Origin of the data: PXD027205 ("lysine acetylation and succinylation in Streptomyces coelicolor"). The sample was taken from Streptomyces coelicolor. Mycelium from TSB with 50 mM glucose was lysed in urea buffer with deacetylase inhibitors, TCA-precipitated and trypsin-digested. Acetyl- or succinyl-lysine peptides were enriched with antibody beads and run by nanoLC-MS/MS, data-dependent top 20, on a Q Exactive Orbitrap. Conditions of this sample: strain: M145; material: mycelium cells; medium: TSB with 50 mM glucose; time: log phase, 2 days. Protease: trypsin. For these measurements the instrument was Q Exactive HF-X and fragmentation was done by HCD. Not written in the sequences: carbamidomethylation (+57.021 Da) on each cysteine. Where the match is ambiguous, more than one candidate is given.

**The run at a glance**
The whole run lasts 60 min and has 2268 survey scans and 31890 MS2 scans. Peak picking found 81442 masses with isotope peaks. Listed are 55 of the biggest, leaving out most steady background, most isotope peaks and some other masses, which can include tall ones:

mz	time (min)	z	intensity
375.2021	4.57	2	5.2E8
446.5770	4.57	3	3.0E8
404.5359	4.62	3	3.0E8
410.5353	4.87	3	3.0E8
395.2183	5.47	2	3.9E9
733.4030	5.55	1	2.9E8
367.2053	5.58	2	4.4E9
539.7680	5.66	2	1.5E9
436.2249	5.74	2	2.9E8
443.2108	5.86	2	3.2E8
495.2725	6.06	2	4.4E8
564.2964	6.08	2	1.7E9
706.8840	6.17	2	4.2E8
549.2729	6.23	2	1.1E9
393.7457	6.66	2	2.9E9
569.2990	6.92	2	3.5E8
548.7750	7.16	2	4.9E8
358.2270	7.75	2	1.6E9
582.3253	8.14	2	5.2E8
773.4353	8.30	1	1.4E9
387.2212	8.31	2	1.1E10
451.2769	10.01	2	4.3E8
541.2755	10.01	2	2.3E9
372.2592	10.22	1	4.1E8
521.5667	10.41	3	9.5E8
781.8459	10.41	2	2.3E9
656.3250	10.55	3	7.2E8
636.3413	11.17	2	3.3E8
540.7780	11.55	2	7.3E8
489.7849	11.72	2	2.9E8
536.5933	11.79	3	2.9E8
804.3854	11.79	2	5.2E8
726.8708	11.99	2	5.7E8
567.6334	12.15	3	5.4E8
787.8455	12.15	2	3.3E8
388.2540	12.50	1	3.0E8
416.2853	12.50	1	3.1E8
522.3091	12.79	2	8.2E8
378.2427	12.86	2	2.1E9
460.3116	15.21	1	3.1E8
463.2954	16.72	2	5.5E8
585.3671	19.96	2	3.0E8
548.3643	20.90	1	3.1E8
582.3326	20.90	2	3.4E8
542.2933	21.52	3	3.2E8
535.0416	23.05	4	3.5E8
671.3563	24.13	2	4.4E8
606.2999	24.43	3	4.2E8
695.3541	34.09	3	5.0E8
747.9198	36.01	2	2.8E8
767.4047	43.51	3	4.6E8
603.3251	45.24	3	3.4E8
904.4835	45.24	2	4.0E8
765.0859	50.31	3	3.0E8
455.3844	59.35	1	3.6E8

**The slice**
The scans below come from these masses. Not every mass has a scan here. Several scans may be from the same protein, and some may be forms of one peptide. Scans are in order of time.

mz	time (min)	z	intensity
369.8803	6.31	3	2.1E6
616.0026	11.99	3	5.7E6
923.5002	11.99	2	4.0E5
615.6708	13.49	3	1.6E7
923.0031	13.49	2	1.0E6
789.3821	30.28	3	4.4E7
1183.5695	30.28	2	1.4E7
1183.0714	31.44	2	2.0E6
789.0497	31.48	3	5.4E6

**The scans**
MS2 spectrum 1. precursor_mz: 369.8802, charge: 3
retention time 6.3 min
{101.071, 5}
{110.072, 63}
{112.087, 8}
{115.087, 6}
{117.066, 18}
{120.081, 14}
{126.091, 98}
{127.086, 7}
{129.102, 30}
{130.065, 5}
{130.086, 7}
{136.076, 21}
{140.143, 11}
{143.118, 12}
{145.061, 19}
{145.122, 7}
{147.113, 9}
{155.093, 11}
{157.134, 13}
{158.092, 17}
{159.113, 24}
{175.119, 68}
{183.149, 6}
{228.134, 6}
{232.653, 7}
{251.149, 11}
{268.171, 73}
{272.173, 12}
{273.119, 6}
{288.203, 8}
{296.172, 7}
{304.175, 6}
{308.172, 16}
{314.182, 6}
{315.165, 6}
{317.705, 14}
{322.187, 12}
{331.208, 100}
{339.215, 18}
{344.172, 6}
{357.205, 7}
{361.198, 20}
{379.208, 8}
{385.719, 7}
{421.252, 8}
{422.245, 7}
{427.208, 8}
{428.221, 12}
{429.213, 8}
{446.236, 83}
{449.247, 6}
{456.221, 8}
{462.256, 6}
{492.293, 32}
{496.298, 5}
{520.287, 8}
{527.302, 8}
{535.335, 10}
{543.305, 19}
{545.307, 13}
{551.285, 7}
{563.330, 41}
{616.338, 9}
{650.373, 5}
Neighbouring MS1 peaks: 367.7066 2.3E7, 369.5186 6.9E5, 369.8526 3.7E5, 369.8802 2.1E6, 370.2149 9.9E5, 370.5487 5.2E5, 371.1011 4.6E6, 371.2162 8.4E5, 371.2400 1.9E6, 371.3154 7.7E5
Annotated peaks:
mz,ion
175.119,y_1+ +R
331.208,y_3+ +GV
446.236,y_4+ +D
545.307,y_5+ +V
616.338,y_6+ +A
462.256,y_8++ +HK[+42.0106]
322.187,b_3+ +ALH
492.293,b_4+ +K[+42.0106]
563.330,b_5+ +A
158.092,y_1-NH3+
314.182,y_3-NH3+
428.221,y_4-H2O+
429.213,y_4-NH3+
304.175,b_3-H2O+
157.134,a_2+
535.335,a_5+
251.149,int LH
308.172,int HK[+42.0106]
379.208,int HK[+42.0106]A
110.072,H immonium
112.087,R-NH3 immonium
126.091,K(ac)-NH3 immonium
143.118,K(ac) immonium
Ranked matches:
#1 ALHK[+42.0106]AVDGVR, probability 99%

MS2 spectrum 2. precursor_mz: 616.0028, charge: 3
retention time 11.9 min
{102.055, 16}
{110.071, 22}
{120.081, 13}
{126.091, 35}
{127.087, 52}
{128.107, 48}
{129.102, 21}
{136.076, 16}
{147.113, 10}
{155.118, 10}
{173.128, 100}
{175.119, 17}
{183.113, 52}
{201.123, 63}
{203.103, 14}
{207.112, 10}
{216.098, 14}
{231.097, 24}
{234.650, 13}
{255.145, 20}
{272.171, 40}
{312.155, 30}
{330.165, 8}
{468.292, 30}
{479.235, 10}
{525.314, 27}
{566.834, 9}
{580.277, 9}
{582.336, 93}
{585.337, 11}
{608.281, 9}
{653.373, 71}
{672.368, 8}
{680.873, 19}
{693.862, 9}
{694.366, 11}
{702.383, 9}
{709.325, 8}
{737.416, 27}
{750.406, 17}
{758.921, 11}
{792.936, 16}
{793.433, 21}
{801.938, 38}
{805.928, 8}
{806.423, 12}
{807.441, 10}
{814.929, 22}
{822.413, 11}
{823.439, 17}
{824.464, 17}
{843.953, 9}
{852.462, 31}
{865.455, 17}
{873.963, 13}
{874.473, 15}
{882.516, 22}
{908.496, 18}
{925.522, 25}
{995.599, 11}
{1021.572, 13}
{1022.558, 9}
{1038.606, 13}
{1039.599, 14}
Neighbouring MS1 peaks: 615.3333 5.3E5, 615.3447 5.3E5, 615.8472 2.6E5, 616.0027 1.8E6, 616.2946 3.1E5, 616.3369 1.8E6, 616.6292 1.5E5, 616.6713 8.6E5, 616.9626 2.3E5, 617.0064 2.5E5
Annotated peaks:
mz,ion
175.119,y_1+ +R
272.171,y_2+ +P
468.292,y_4+ +PV
234.650,y_4++
525.314,y_5+ +G
582.336,y_6+ +G
653.373,y_7+ +A
925.522,y_9+ +TK[+43.0058]
1038.606,y_10+ +L
702.383,y_13++ +NNH
758.921,y_14++ +L
823.439,y_15++ +E
873.963,y_16++ +T
201.123,b_2+ +VT
330.165,b_3+ +E
255.145,y_2-NH3+
807.441,y_8-NH3+
908.496,y_9-NH3+
1021.572,y_10-NH3+
693.862,y_13-NH3++
750.406,y_14-NH3++
814.929,y_15-NH3++
865.455,y_16-NH3++
183.113,b_2-H2O+
312.155,b_3-H2O+
173.128,a_2+
203.103,int TE-CO
231.097,int TE
479.235,int LNNH
102.055,E immonium
110.071,H immonium
694.366,y_13-NH3++ 13C
Ranked matches:
#1 VTELNNHLTK[+43.0058]AGGPVPR, probability 90%

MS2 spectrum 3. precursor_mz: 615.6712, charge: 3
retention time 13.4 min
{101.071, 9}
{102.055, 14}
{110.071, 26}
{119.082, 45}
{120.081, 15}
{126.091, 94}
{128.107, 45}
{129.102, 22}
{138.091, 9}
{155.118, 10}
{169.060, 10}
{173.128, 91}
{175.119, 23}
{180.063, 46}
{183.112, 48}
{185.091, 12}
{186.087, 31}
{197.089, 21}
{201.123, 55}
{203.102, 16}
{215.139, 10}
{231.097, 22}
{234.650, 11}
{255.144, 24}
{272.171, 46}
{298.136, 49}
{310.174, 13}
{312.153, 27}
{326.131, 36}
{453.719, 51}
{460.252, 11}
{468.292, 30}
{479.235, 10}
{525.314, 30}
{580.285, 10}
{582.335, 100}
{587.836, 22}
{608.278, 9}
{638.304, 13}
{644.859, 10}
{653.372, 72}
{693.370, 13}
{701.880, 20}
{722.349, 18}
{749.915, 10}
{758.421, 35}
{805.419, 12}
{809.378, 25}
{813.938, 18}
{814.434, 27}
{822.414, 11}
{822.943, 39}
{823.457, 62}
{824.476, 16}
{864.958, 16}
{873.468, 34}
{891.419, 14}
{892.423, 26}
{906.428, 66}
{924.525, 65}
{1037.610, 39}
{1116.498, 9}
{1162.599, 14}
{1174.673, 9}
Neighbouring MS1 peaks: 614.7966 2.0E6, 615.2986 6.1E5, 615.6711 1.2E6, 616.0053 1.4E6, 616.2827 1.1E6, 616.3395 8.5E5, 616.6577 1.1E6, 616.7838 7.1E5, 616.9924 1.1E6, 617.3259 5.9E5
Relative to scan 2, this peptide measures about 0.99 Da lighter. Shared peaks include that scan's b_2+, y_1+, y_2+, y_4+, y_4++, y_5+, y_6+ and y_7+. Moved by the same mass, divided by the ion's charge: scan 2's y_9+ to 924.525, y_10+ to 1037.610, y_13++ to 701.880, y_14++ to 758.421, y_15++ to 822.943.
Annotated peaks:
mz,ion
175.119,y_1+ +R
272.171,y_2+ +P
468.292,y_4+ +PV
234.650,y_4++
525.314,y_5+ +G
582.335,y_6+ +G
653.372,y_7+ +A
924.525,y_9+ +TK[+42.0106]
1037.610,y_10+ +L
1174.673,y_11+ +H
587.836,y_11++
644.859,y_12++ +N
701.880,y_13++ +N
758.421,y_14++ +L
822.943,y_15++ +E
873.468,y_16++ +T
201.123,b_2+ +VT
255.144,y_2-NH3+
693.370,y_13-NH3++
749.915,y_14-NH3++
813.938,y_15-H2O++
814.434,y_15-NH3++
864.958,y_16-NH3++
183.112,b_2-H2O+
312.153,b_3-H2O+
173.128,a_2+
186.087,int AGG
203.102,int TE-CO
215.139,int LT
231.097,int TE
479.235,int LNNH
102.055,E immonium
110.071,H immonium
126.091,K(ac)-NH3 immonium
Ranked matches:
#1 VTELNNHLTK[+42.0106]AGGPVPR, probability 99%

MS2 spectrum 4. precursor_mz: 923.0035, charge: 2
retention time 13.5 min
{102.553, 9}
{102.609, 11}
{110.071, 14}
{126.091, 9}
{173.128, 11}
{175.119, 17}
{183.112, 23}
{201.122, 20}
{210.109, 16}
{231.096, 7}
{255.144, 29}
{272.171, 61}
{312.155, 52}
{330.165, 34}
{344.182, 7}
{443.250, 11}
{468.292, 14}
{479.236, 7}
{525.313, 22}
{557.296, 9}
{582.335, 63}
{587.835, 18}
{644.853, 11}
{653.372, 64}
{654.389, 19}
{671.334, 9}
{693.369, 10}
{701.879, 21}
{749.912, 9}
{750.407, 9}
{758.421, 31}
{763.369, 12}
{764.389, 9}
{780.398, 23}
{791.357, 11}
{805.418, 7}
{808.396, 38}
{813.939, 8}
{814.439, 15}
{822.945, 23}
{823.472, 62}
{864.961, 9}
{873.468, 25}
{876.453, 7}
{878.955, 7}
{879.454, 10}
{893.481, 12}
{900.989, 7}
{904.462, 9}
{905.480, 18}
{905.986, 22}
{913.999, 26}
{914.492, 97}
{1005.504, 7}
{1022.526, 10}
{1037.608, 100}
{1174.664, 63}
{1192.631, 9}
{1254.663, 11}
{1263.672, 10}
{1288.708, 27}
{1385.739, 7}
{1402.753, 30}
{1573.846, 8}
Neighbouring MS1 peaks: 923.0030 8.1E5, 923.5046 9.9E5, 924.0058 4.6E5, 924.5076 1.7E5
Same neutral mass as scan 3, at another charge and at about the same time. Recurring here: that scan's y_10+, y_11+, y_11++, y_12++, y_13++, y_14++, y_15++ and y_16++.
Annotated peaks:
mz,ion
175.119,y_1+ +R
272.171,y_2+ +P
468.292,y_4+ +PV
525.313,y_5+ +G
582.335,y_6+ +G
653.372,y_7+ +A
823.472,y_8+ +K[+42.0106]
1037.608,y_10+ +LT
1174.664,y_11+ +H
587.835,y_11++
1288.708,y_12+ +N
644.853,y_12++
1402.753,y_13+ +N
701.879,y_13++
758.421,y_14++ +L
822.945,y_15++ +E
873.468,y_16++ +T
201.122,b_2+ +VT
330.165,b_3+ +E
443.250,b_4+ +L
557.296,b_5+ +N
671.334,b_6+ +N
808.396,b_7+ +H
1022.526,b_9+ +LT
1192.631,b_10+ +K[+42.0106]
1263.672,b_11+ +A
255.144,y_2-NH3+
693.369,y_13-NH3++
749.912,y_14-NH3++
813.939,y_15-H2O++
864.961,y_16-NH3++
183.112,b_2-H2O+
312.155,b_3-H2O+
1005.504,b_9-NH3+
173.128,a_2+
780.398,a_7+
913.999,p-H2O++
914.492,p-NH3++
231.096,int TE
344.182,int TEL
479.236,int LNNH
110.071,H immonium
126.091,K(ac)-NH3 immonium
750.407,y_14-NH3++ 13C
Ranked matches:
#1 VTELNNHLTK[+42.0106]AGGPVPR, probability 99%

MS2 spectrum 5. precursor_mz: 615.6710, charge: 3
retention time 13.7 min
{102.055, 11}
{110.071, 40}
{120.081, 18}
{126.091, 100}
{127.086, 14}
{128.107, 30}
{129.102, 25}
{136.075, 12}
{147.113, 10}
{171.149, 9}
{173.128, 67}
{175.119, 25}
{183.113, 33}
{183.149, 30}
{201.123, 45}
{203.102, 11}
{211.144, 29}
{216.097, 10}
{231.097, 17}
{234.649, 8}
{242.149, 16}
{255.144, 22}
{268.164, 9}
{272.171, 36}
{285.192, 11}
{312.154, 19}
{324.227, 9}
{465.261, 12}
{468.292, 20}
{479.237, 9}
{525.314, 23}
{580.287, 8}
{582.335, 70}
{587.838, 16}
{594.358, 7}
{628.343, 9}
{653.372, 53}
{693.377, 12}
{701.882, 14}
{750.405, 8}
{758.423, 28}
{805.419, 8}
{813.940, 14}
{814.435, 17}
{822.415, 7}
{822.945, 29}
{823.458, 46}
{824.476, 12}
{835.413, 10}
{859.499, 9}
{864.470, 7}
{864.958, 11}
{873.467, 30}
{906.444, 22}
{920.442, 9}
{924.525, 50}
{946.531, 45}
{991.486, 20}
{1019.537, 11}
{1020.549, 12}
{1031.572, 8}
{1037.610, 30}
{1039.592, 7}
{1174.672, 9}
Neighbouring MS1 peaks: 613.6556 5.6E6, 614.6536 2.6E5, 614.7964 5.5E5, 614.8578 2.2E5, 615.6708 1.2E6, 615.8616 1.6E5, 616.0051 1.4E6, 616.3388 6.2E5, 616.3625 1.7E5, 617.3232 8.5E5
The same precursor as scan 3 and at about the same time. Recurring here: scan 3's y_9+, y_10+, y_11+, y_11++, y_13++, y_14++, y_15++ and y_16++.
Annotated peaks:
mz,ion
175.119,y_1+ +R
272.171,y_2+ +P
468.292,y_4+ +PV
234.649,y_4++
525.314,y_5+ +G
582.335,y_6+ +G
653.372,y_7+ +A
924.525,y_9+ +TK[+42.0106]
1037.610,y_10+ +L
1174.672,y_11+ +H
587.838,y_11++
701.882,y_13++ +NN
758.423,y_14++ +L
822.945,y_15++ +E
873.467,y_16++ +T
201.123,b_2+ +VT
255.144,y_2-NH3+
813.940,y_15-H2O++
814.435,y_15-NH3++
864.470,y_16-H2O++
864.958,y_16-NH3++
183.113,b_2-H2O+
312.154,b_3-H2O+
173.128,a_2+
203.102,int TE-CO
231.097,int TE
242.149,int K[+42.0106]A
479.237,int LNNH
102.055,E immonium
110.071,H immonium
126.091,K(ac)-NH3 immonium
Ranked matches:
#1 VTELNNHLTK[+42.0106]AGGPVPR, probability 99%

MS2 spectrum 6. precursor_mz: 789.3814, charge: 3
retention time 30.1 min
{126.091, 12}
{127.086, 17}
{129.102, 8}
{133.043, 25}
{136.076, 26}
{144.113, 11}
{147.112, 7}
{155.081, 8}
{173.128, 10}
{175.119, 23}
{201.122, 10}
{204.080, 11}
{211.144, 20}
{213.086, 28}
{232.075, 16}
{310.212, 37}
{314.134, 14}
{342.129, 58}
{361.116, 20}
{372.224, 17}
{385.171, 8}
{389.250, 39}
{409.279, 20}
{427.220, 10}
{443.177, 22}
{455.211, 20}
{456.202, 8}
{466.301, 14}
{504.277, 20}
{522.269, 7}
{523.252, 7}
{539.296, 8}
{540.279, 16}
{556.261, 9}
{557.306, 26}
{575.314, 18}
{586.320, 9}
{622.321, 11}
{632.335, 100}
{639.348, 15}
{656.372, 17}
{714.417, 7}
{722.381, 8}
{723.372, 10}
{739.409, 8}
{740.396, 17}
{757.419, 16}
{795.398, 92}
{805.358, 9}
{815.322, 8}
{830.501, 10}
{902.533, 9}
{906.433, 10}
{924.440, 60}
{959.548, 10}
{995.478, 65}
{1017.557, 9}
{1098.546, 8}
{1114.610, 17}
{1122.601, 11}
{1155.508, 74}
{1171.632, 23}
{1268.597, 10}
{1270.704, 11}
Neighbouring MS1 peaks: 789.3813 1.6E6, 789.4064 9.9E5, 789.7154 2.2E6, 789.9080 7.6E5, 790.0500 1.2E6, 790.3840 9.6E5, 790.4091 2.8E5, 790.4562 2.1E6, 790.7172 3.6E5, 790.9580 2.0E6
Annotated peaks:
mz,ion
175.119,y_1+ +R
389.250,y_3+ +TL
504.277,y_4+ +D
575.314,y_5+ +A
632.335,y_6+ +G
795.398,y_7+ +Y
924.440,y_8+ +E
995.478,y_9+ +A
1155.508,y_10+ +C
1268.597,y_11+ +I
805.358,y_14++ +PDE
201.122,b_2+ +SL
372.224,b_3+ +K[+43.0058]
557.306,b_5+ +NA
656.372,b_6+ +V
757.419,b_7+ +T
1098.546,b_10+ +PDE
906.433,y_8-H2O+
539.296,b_5-H2O+
540.279,b_5-NH3+
639.348,b_6-NH3+
739.409,b_7-H2O+
740.396,b_7-NH3+
173.128,a_2+
204.080,int CA-CO
213.086,int PD
232.075,int CA
314.134,int TPD
342.129,int PDE
361.116,int CAE
443.177,int TPDE
455.211,int PDEI
133.043,C(cam) immonium
136.076,Y immonium
Ranked matches:
#1 SLK[+43.0058]NAVTPDEICAEYGADTLR, probability 90%

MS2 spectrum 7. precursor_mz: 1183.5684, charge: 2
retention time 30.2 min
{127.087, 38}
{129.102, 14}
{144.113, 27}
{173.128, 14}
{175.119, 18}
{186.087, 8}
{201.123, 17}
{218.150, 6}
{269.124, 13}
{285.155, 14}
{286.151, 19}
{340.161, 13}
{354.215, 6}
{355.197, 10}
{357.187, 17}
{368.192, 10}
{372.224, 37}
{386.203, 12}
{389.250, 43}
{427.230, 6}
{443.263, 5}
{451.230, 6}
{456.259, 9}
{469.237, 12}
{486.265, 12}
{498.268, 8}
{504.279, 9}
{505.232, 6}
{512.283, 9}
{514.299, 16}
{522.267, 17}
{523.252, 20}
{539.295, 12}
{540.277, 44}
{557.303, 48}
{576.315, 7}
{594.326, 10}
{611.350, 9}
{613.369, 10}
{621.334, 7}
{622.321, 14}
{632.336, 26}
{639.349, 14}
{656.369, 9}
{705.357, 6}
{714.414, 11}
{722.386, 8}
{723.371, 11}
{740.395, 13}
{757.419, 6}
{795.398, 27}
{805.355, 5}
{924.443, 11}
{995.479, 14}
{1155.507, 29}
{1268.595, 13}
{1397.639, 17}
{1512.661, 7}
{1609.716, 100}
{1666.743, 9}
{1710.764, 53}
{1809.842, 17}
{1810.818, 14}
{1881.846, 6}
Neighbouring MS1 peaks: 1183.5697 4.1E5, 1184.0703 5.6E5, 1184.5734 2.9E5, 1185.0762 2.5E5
Same neutral mass as scan 6, in a different charge state and at about the same time. The peaks in common include scan 6's y_4+, y_6+, y_7+, y_8+, y_9+, y_10+, y_11+ and y_14++.
Annotated peaks:
mz,ion
175.119,y_1+ +R
389.250,y_3+ +TL
504.279,y_4+ +D
632.336,y_6+ +GA
795.398,y_7+ +Y
924.443,y_8+ +E
995.479,y_9+ +A
1155.507,y_10+ +C
1268.595,y_11+ +I
1397.639,y_12+ +E
1512.661,y_13+ +D
1609.716,y_14+ +P
805.355,y_14++
1710.764,y_15+ +T
1809.842,y_16+ +V
201.123,b_2+ +SL
372.224,b_3+ +K[+43.0058]
486.265,b_4+ +N
557.303,b_5+ +A
656.369,b_6+ +V
757.419,b_7+ +T
354.215,b_3-H2O+
355.197,b_3-NH3+
469.237,b_4-NH3+
539.295,b_5-H2O+
540.277,b_5-NH3+
639.349,b_6-NH3+
740.395,b_7-NH3+
173.128,a_2+
186.087,int NA
285.155,int NAV
286.151,int K[+43.0058]N
357.187,int K[+43.0058]NA
386.203,int NAVT
456.259,int K[+43.0058]NAV
Ranked matches:
#1 SLK[+43.0058]NAVTPDEICAEYGADTLR, probability 90%

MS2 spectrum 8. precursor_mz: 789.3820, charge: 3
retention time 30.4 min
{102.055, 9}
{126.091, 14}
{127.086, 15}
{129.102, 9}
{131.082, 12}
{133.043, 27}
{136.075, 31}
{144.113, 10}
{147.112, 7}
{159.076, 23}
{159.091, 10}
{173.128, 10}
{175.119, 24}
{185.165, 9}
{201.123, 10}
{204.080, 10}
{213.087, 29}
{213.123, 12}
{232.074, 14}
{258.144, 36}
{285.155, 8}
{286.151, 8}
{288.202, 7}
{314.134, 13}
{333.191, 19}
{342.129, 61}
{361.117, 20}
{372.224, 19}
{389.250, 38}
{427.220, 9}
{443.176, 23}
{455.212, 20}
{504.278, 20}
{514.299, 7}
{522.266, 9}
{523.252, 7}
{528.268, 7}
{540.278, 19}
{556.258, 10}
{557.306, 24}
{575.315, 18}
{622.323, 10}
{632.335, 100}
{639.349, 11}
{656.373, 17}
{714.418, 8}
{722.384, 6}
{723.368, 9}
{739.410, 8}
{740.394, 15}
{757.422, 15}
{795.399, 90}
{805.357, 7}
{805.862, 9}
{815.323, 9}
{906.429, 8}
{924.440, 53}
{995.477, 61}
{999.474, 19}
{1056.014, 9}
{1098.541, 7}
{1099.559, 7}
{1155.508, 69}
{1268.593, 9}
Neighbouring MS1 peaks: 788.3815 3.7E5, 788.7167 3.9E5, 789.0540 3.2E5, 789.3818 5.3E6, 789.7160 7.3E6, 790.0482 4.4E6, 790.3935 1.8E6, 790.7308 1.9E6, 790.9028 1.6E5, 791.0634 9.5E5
Same precursor as scan 6 and at about the same time. Recurring here: that scan's y_5+, y_6+, y_7+, y_8+, y_9+, y_10+, y_11+ and y_14++.
Annotated peaks:
mz,ion
175.119,y_1+ +R
288.202,y_2+ +L
389.250,y_3+ +T
504.278,y_4+ +D
575.315,y_5+ +A
632.335,y_6+ +G
795.399,y_7+ +Y
924.440,y_8+ +E
995.477,y_9+ +A
1155.508,y_10+ +C
1268.593,y_11+ +I
805.357,y_14++ +PDE
201.123,b_2+ +SL
372.224,b_3+ +K[+43.0058]
557.306,b_5+ +NA
656.373,b_6+ +V
757.422,b_7+ +T
1098.541,b_10+ +PDE
906.429,y_8-H2O+
540.278,b_5-NH3+
639.349,b_6-NH3+
739.410,b_7-H2O+
740.394,b_7-NH3+
173.128,a_2+
204.080,int CA-CO
213.087,int PD
232.074,int CA
285.155,int NAV
286.151,int K[+43.0058]N
314.134,int TPD
342.129,int PDE
361.117,int CAE
443.176,int TPDE
455.212,int PDEI
102.055,E immonium
133.043,C(cam) immonium
136.075,Y immonium
805.862,y_14++ 13C
Ranked matches:
#1 SLK[+43.0058]NAVTPDEICAEYGADTLR, probability 90%

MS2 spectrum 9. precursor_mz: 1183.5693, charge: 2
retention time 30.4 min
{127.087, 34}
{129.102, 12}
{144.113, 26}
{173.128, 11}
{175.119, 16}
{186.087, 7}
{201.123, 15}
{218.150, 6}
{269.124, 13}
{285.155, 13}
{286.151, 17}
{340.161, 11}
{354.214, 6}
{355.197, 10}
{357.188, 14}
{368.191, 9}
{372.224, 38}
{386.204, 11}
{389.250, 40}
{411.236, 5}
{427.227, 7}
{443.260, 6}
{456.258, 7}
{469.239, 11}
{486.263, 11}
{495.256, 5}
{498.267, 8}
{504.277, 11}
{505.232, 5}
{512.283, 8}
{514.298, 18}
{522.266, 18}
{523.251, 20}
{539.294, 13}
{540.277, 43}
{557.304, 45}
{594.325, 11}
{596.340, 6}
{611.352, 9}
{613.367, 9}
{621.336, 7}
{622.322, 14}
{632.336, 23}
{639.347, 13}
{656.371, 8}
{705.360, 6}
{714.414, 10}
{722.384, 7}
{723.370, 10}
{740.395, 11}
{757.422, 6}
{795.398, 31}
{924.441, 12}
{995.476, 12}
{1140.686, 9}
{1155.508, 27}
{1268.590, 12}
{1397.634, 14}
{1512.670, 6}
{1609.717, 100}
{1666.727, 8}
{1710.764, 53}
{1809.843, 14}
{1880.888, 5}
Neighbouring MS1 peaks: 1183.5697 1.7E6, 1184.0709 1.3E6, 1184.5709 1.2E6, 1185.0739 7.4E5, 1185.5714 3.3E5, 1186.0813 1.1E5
The same neutral mass as scan 8, in a different charge state and at about the same time. Shared peaks include that scan's y_3+, y_4+, y_6+, y_7+, y_8+, y_9+, y_10+ and y_11+.
Annotated peaks:
mz,ion
175.119,y_1+ +R
389.250,y_3+ +TL
504.277,y_4+ +D
632.336,y_6+ +GA
795.398,y_7+ +Y
924.441,y_8+ +E
995.476,y_9+ +A
1155.508,y_10+ +C
1268.590,y_11+ +I
1397.634,y_12+ +E
1512.670,y_13+ +D
1609.717,y_14+ +P
1710.764,y_15+ +T
1809.843,y_16+ +V
201.123,b_2+ +SL
372.224,b_3+ +K[+43.0058]
486.263,b_4+ +N
557.304,b_5+ +A
656.371,b_6+ +V
757.422,b_7+ +T
354.214,b_3-H2O+
355.197,b_3-NH3+
469.239,b_4-NH3+
539.294,b_5-H2O+
540.277,b_5-NH3+
639.347,b_6-NH3+
740.395,b_7-NH3+
173.128,a_2+
186.087,int NA
285.155,int NAV
286.151,int K[+43.0058]N
357.188,int K[+43.0058]NA
386.204,int NAVT
456.258,int K[+43.0058]NAV
Ranked matches:
#1 SLK[+43.0058]NAVTPDEICAEYGADTLR, probability 90%

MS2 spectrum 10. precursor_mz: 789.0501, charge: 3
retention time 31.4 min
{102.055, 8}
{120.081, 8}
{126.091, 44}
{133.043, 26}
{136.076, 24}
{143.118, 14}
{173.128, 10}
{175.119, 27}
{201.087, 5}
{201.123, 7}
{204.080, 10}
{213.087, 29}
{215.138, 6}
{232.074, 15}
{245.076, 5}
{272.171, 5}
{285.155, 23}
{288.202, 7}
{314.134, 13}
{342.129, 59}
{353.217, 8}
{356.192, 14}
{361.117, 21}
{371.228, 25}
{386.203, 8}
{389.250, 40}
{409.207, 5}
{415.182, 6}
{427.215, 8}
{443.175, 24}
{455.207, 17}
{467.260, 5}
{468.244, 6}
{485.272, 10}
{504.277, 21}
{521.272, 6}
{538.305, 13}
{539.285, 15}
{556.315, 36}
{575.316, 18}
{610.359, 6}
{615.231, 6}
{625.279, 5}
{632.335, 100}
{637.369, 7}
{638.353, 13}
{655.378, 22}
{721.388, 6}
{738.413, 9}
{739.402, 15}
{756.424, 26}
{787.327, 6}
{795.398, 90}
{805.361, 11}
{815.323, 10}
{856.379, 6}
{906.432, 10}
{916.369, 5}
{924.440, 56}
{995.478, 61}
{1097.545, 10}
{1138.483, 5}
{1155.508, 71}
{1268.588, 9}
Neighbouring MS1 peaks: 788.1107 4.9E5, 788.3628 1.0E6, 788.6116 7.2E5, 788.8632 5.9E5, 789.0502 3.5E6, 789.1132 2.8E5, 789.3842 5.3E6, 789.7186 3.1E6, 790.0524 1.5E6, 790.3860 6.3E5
Compared with scan 7, the neutral mass is about 0.99 Da lighter. Recurring here: that scan's y_4+, y_6+, y_7+, y_8+, y_9+, y_10+, y_11+ and y_14++. Moved by the same mass: scan 7's b_3+ to 371.228, b_4+ to 485.272, b_6+ to 655.378, b_7+ to 756.424.
Annotated peaks:
mz,ion
175.119,y_1+ +R
288.202,y_2+ +L
389.250,y_3+ +T
504.277,y_4+ +D
575.316,y_5+ +A
632.335,y_6+ +G
795.398,y_7+ +Y
924.440,y_8+ +E
995.478,y_9+ +A
1155.508,y_10+ +C
1268.588,y_11+ +I
805.361,y_14++ +PDE
201.123,b_2+ +SL
371.228,b_3+ +K[+42.0106]
485.272,b_4+ +N
655.378,b_6+ +AV
756.424,b_7+ +T
1097.545,b_10+ +PDE
906.432,y_8-H2O+
1138.483,y_10-NH3+
353.217,b_3-H2O+
467.260,b_4-H2O+
468.244,b_4-NH3+
539.285,b_5-NH3+
637.369,b_6-H2O+
638.353,b_6-NH3+
738.413,b_7-H2O+
739.402,b_7-NH3+
173.128,a_2+
201.087,int AE
204.080,int CA-CO
213.087,int PD
215.138,int TL
232.074,int CA
245.076,int DE
285.155,int K[+42.0106]N
314.134,int TPD
342.129,int PDE
356.192,int K[+42.0106]NA
361.117,int CAE
386.203,int NAVT
443.175,int TPDE
102.055,E immonium
126.091,K(ac)-NH3 immonium
133.043,C(cam) immonium
136.076,Y immonium
143.118,K(ac) immonium
Ranked matches:
#1 SLK[+42.0106]NAVTPDEICAEYGADTLR, probability 99%

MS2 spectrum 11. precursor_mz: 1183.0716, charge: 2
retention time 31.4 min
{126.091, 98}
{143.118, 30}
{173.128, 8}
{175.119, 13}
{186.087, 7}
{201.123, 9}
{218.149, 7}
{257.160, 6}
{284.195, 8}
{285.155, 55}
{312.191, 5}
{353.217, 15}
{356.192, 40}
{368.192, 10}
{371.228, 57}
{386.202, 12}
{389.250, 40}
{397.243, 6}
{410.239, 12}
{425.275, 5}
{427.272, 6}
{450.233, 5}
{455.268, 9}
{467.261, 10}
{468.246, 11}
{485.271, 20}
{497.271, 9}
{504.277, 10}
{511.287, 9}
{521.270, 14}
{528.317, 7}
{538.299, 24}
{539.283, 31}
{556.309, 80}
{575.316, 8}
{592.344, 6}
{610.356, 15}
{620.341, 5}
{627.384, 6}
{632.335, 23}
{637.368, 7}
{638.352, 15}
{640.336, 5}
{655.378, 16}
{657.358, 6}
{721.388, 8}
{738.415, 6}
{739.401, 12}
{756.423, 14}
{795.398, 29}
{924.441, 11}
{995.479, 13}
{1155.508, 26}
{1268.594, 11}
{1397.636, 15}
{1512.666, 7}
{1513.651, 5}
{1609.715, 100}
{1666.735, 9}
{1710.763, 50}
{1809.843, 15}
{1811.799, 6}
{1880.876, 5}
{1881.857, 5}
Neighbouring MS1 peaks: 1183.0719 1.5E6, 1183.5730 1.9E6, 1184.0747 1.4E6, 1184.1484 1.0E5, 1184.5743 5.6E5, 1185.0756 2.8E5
Same neutral mass as scan 10, in a different charge state and at about the same time. Recurring here: that scan's y_4+, y_5+, y_6+, y_7+, y_8+, y_9+, y_10+ and y_11+.
Annotated peaks:
mz,ion
175.119,y_1+ +R
389.250,y_3+ +TL
504.277,y_4+ +D
575.316,y_5+ +A
632.335,y_6+ +G
795.398,y_7+ +Y
924.441,y_8+ +E
995.479,y_9+ +A
1155.508,y_10+ +C
1268.594,y_11+ +I
1397.636,y_12+ +E
1512.666,y_13+ +D
1609.715,y_14+ +P
1710.763,y_15+ +T
1809.843,y_16+ +V
1880.876,y_17+ +A
201.123,b_2+ +SL
371.228,b_3+ +K[+42.0106]
485.271,b_4+ +N
556.309,b_5+ +A
655.378,b_6+ +V
756.423,b_7+ +T
353.217,b_3-H2O+
467.261,b_4-H2O+
468.246,b_4-NH3+
538.299,b_5-H2O+
539.283,b_5-NH3+
637.368,b_6-H2O+
638.352,b_6-NH3+
738.415,b_7-H2O+
739.401,b_7-NH3+
173.128,a_2+
528.317,a_5+
627.384,a_6+
186.087,int NA
257.160,int K[+42.0106]N-CO
284.195,int LK[+42.0106]
285.155,int K[+42.0106]N
356.192,int K[+42.0106]NA
386.202,int NAVT
126.091,K(ac)-NH3 immonium
143.118,K(ac) immonium
Ranked matches:
#1 SLK[+42.0106]NAVTPDEICAEYGADTLR, probability 99%

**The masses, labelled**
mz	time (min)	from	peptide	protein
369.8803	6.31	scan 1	ALHK[+42.0106]AVDGVR	leuS
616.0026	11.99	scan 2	VTELNNHLTK[+43.0058]AGGPVPR	leuS
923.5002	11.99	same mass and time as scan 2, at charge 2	VTELNNHLTK[+43.0058]AGGPVPR	leuS
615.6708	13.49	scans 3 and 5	VTELNNHLTK[+42.0106]AGGPVPR	leuS
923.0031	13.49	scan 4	VTELNNHLTK[+42.0106]AGGPVPR	leuS
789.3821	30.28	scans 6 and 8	SLK[+43.0058]NAVTPDEICAEYGADTLR	leuS
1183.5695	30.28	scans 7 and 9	SLK[+43.0058]NAVTPDEICAEYGADTLR	leuS
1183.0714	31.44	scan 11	SLK[+42.0106]NAVTPDEICAEYGADTLR	leuS
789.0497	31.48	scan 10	SLK[+42.0106]NAVTPDEICAEYGADTLR	leuS

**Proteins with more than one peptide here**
- Scans 1, 2, 3, 4, 5, 6, 7, 8, 9, 10 and 11: 3 peptides of Leucine--tRNA ligase (leuS, Q9RDL5). These scans cover residues 738-758, 817-826 and 841-857 of its 966 residues.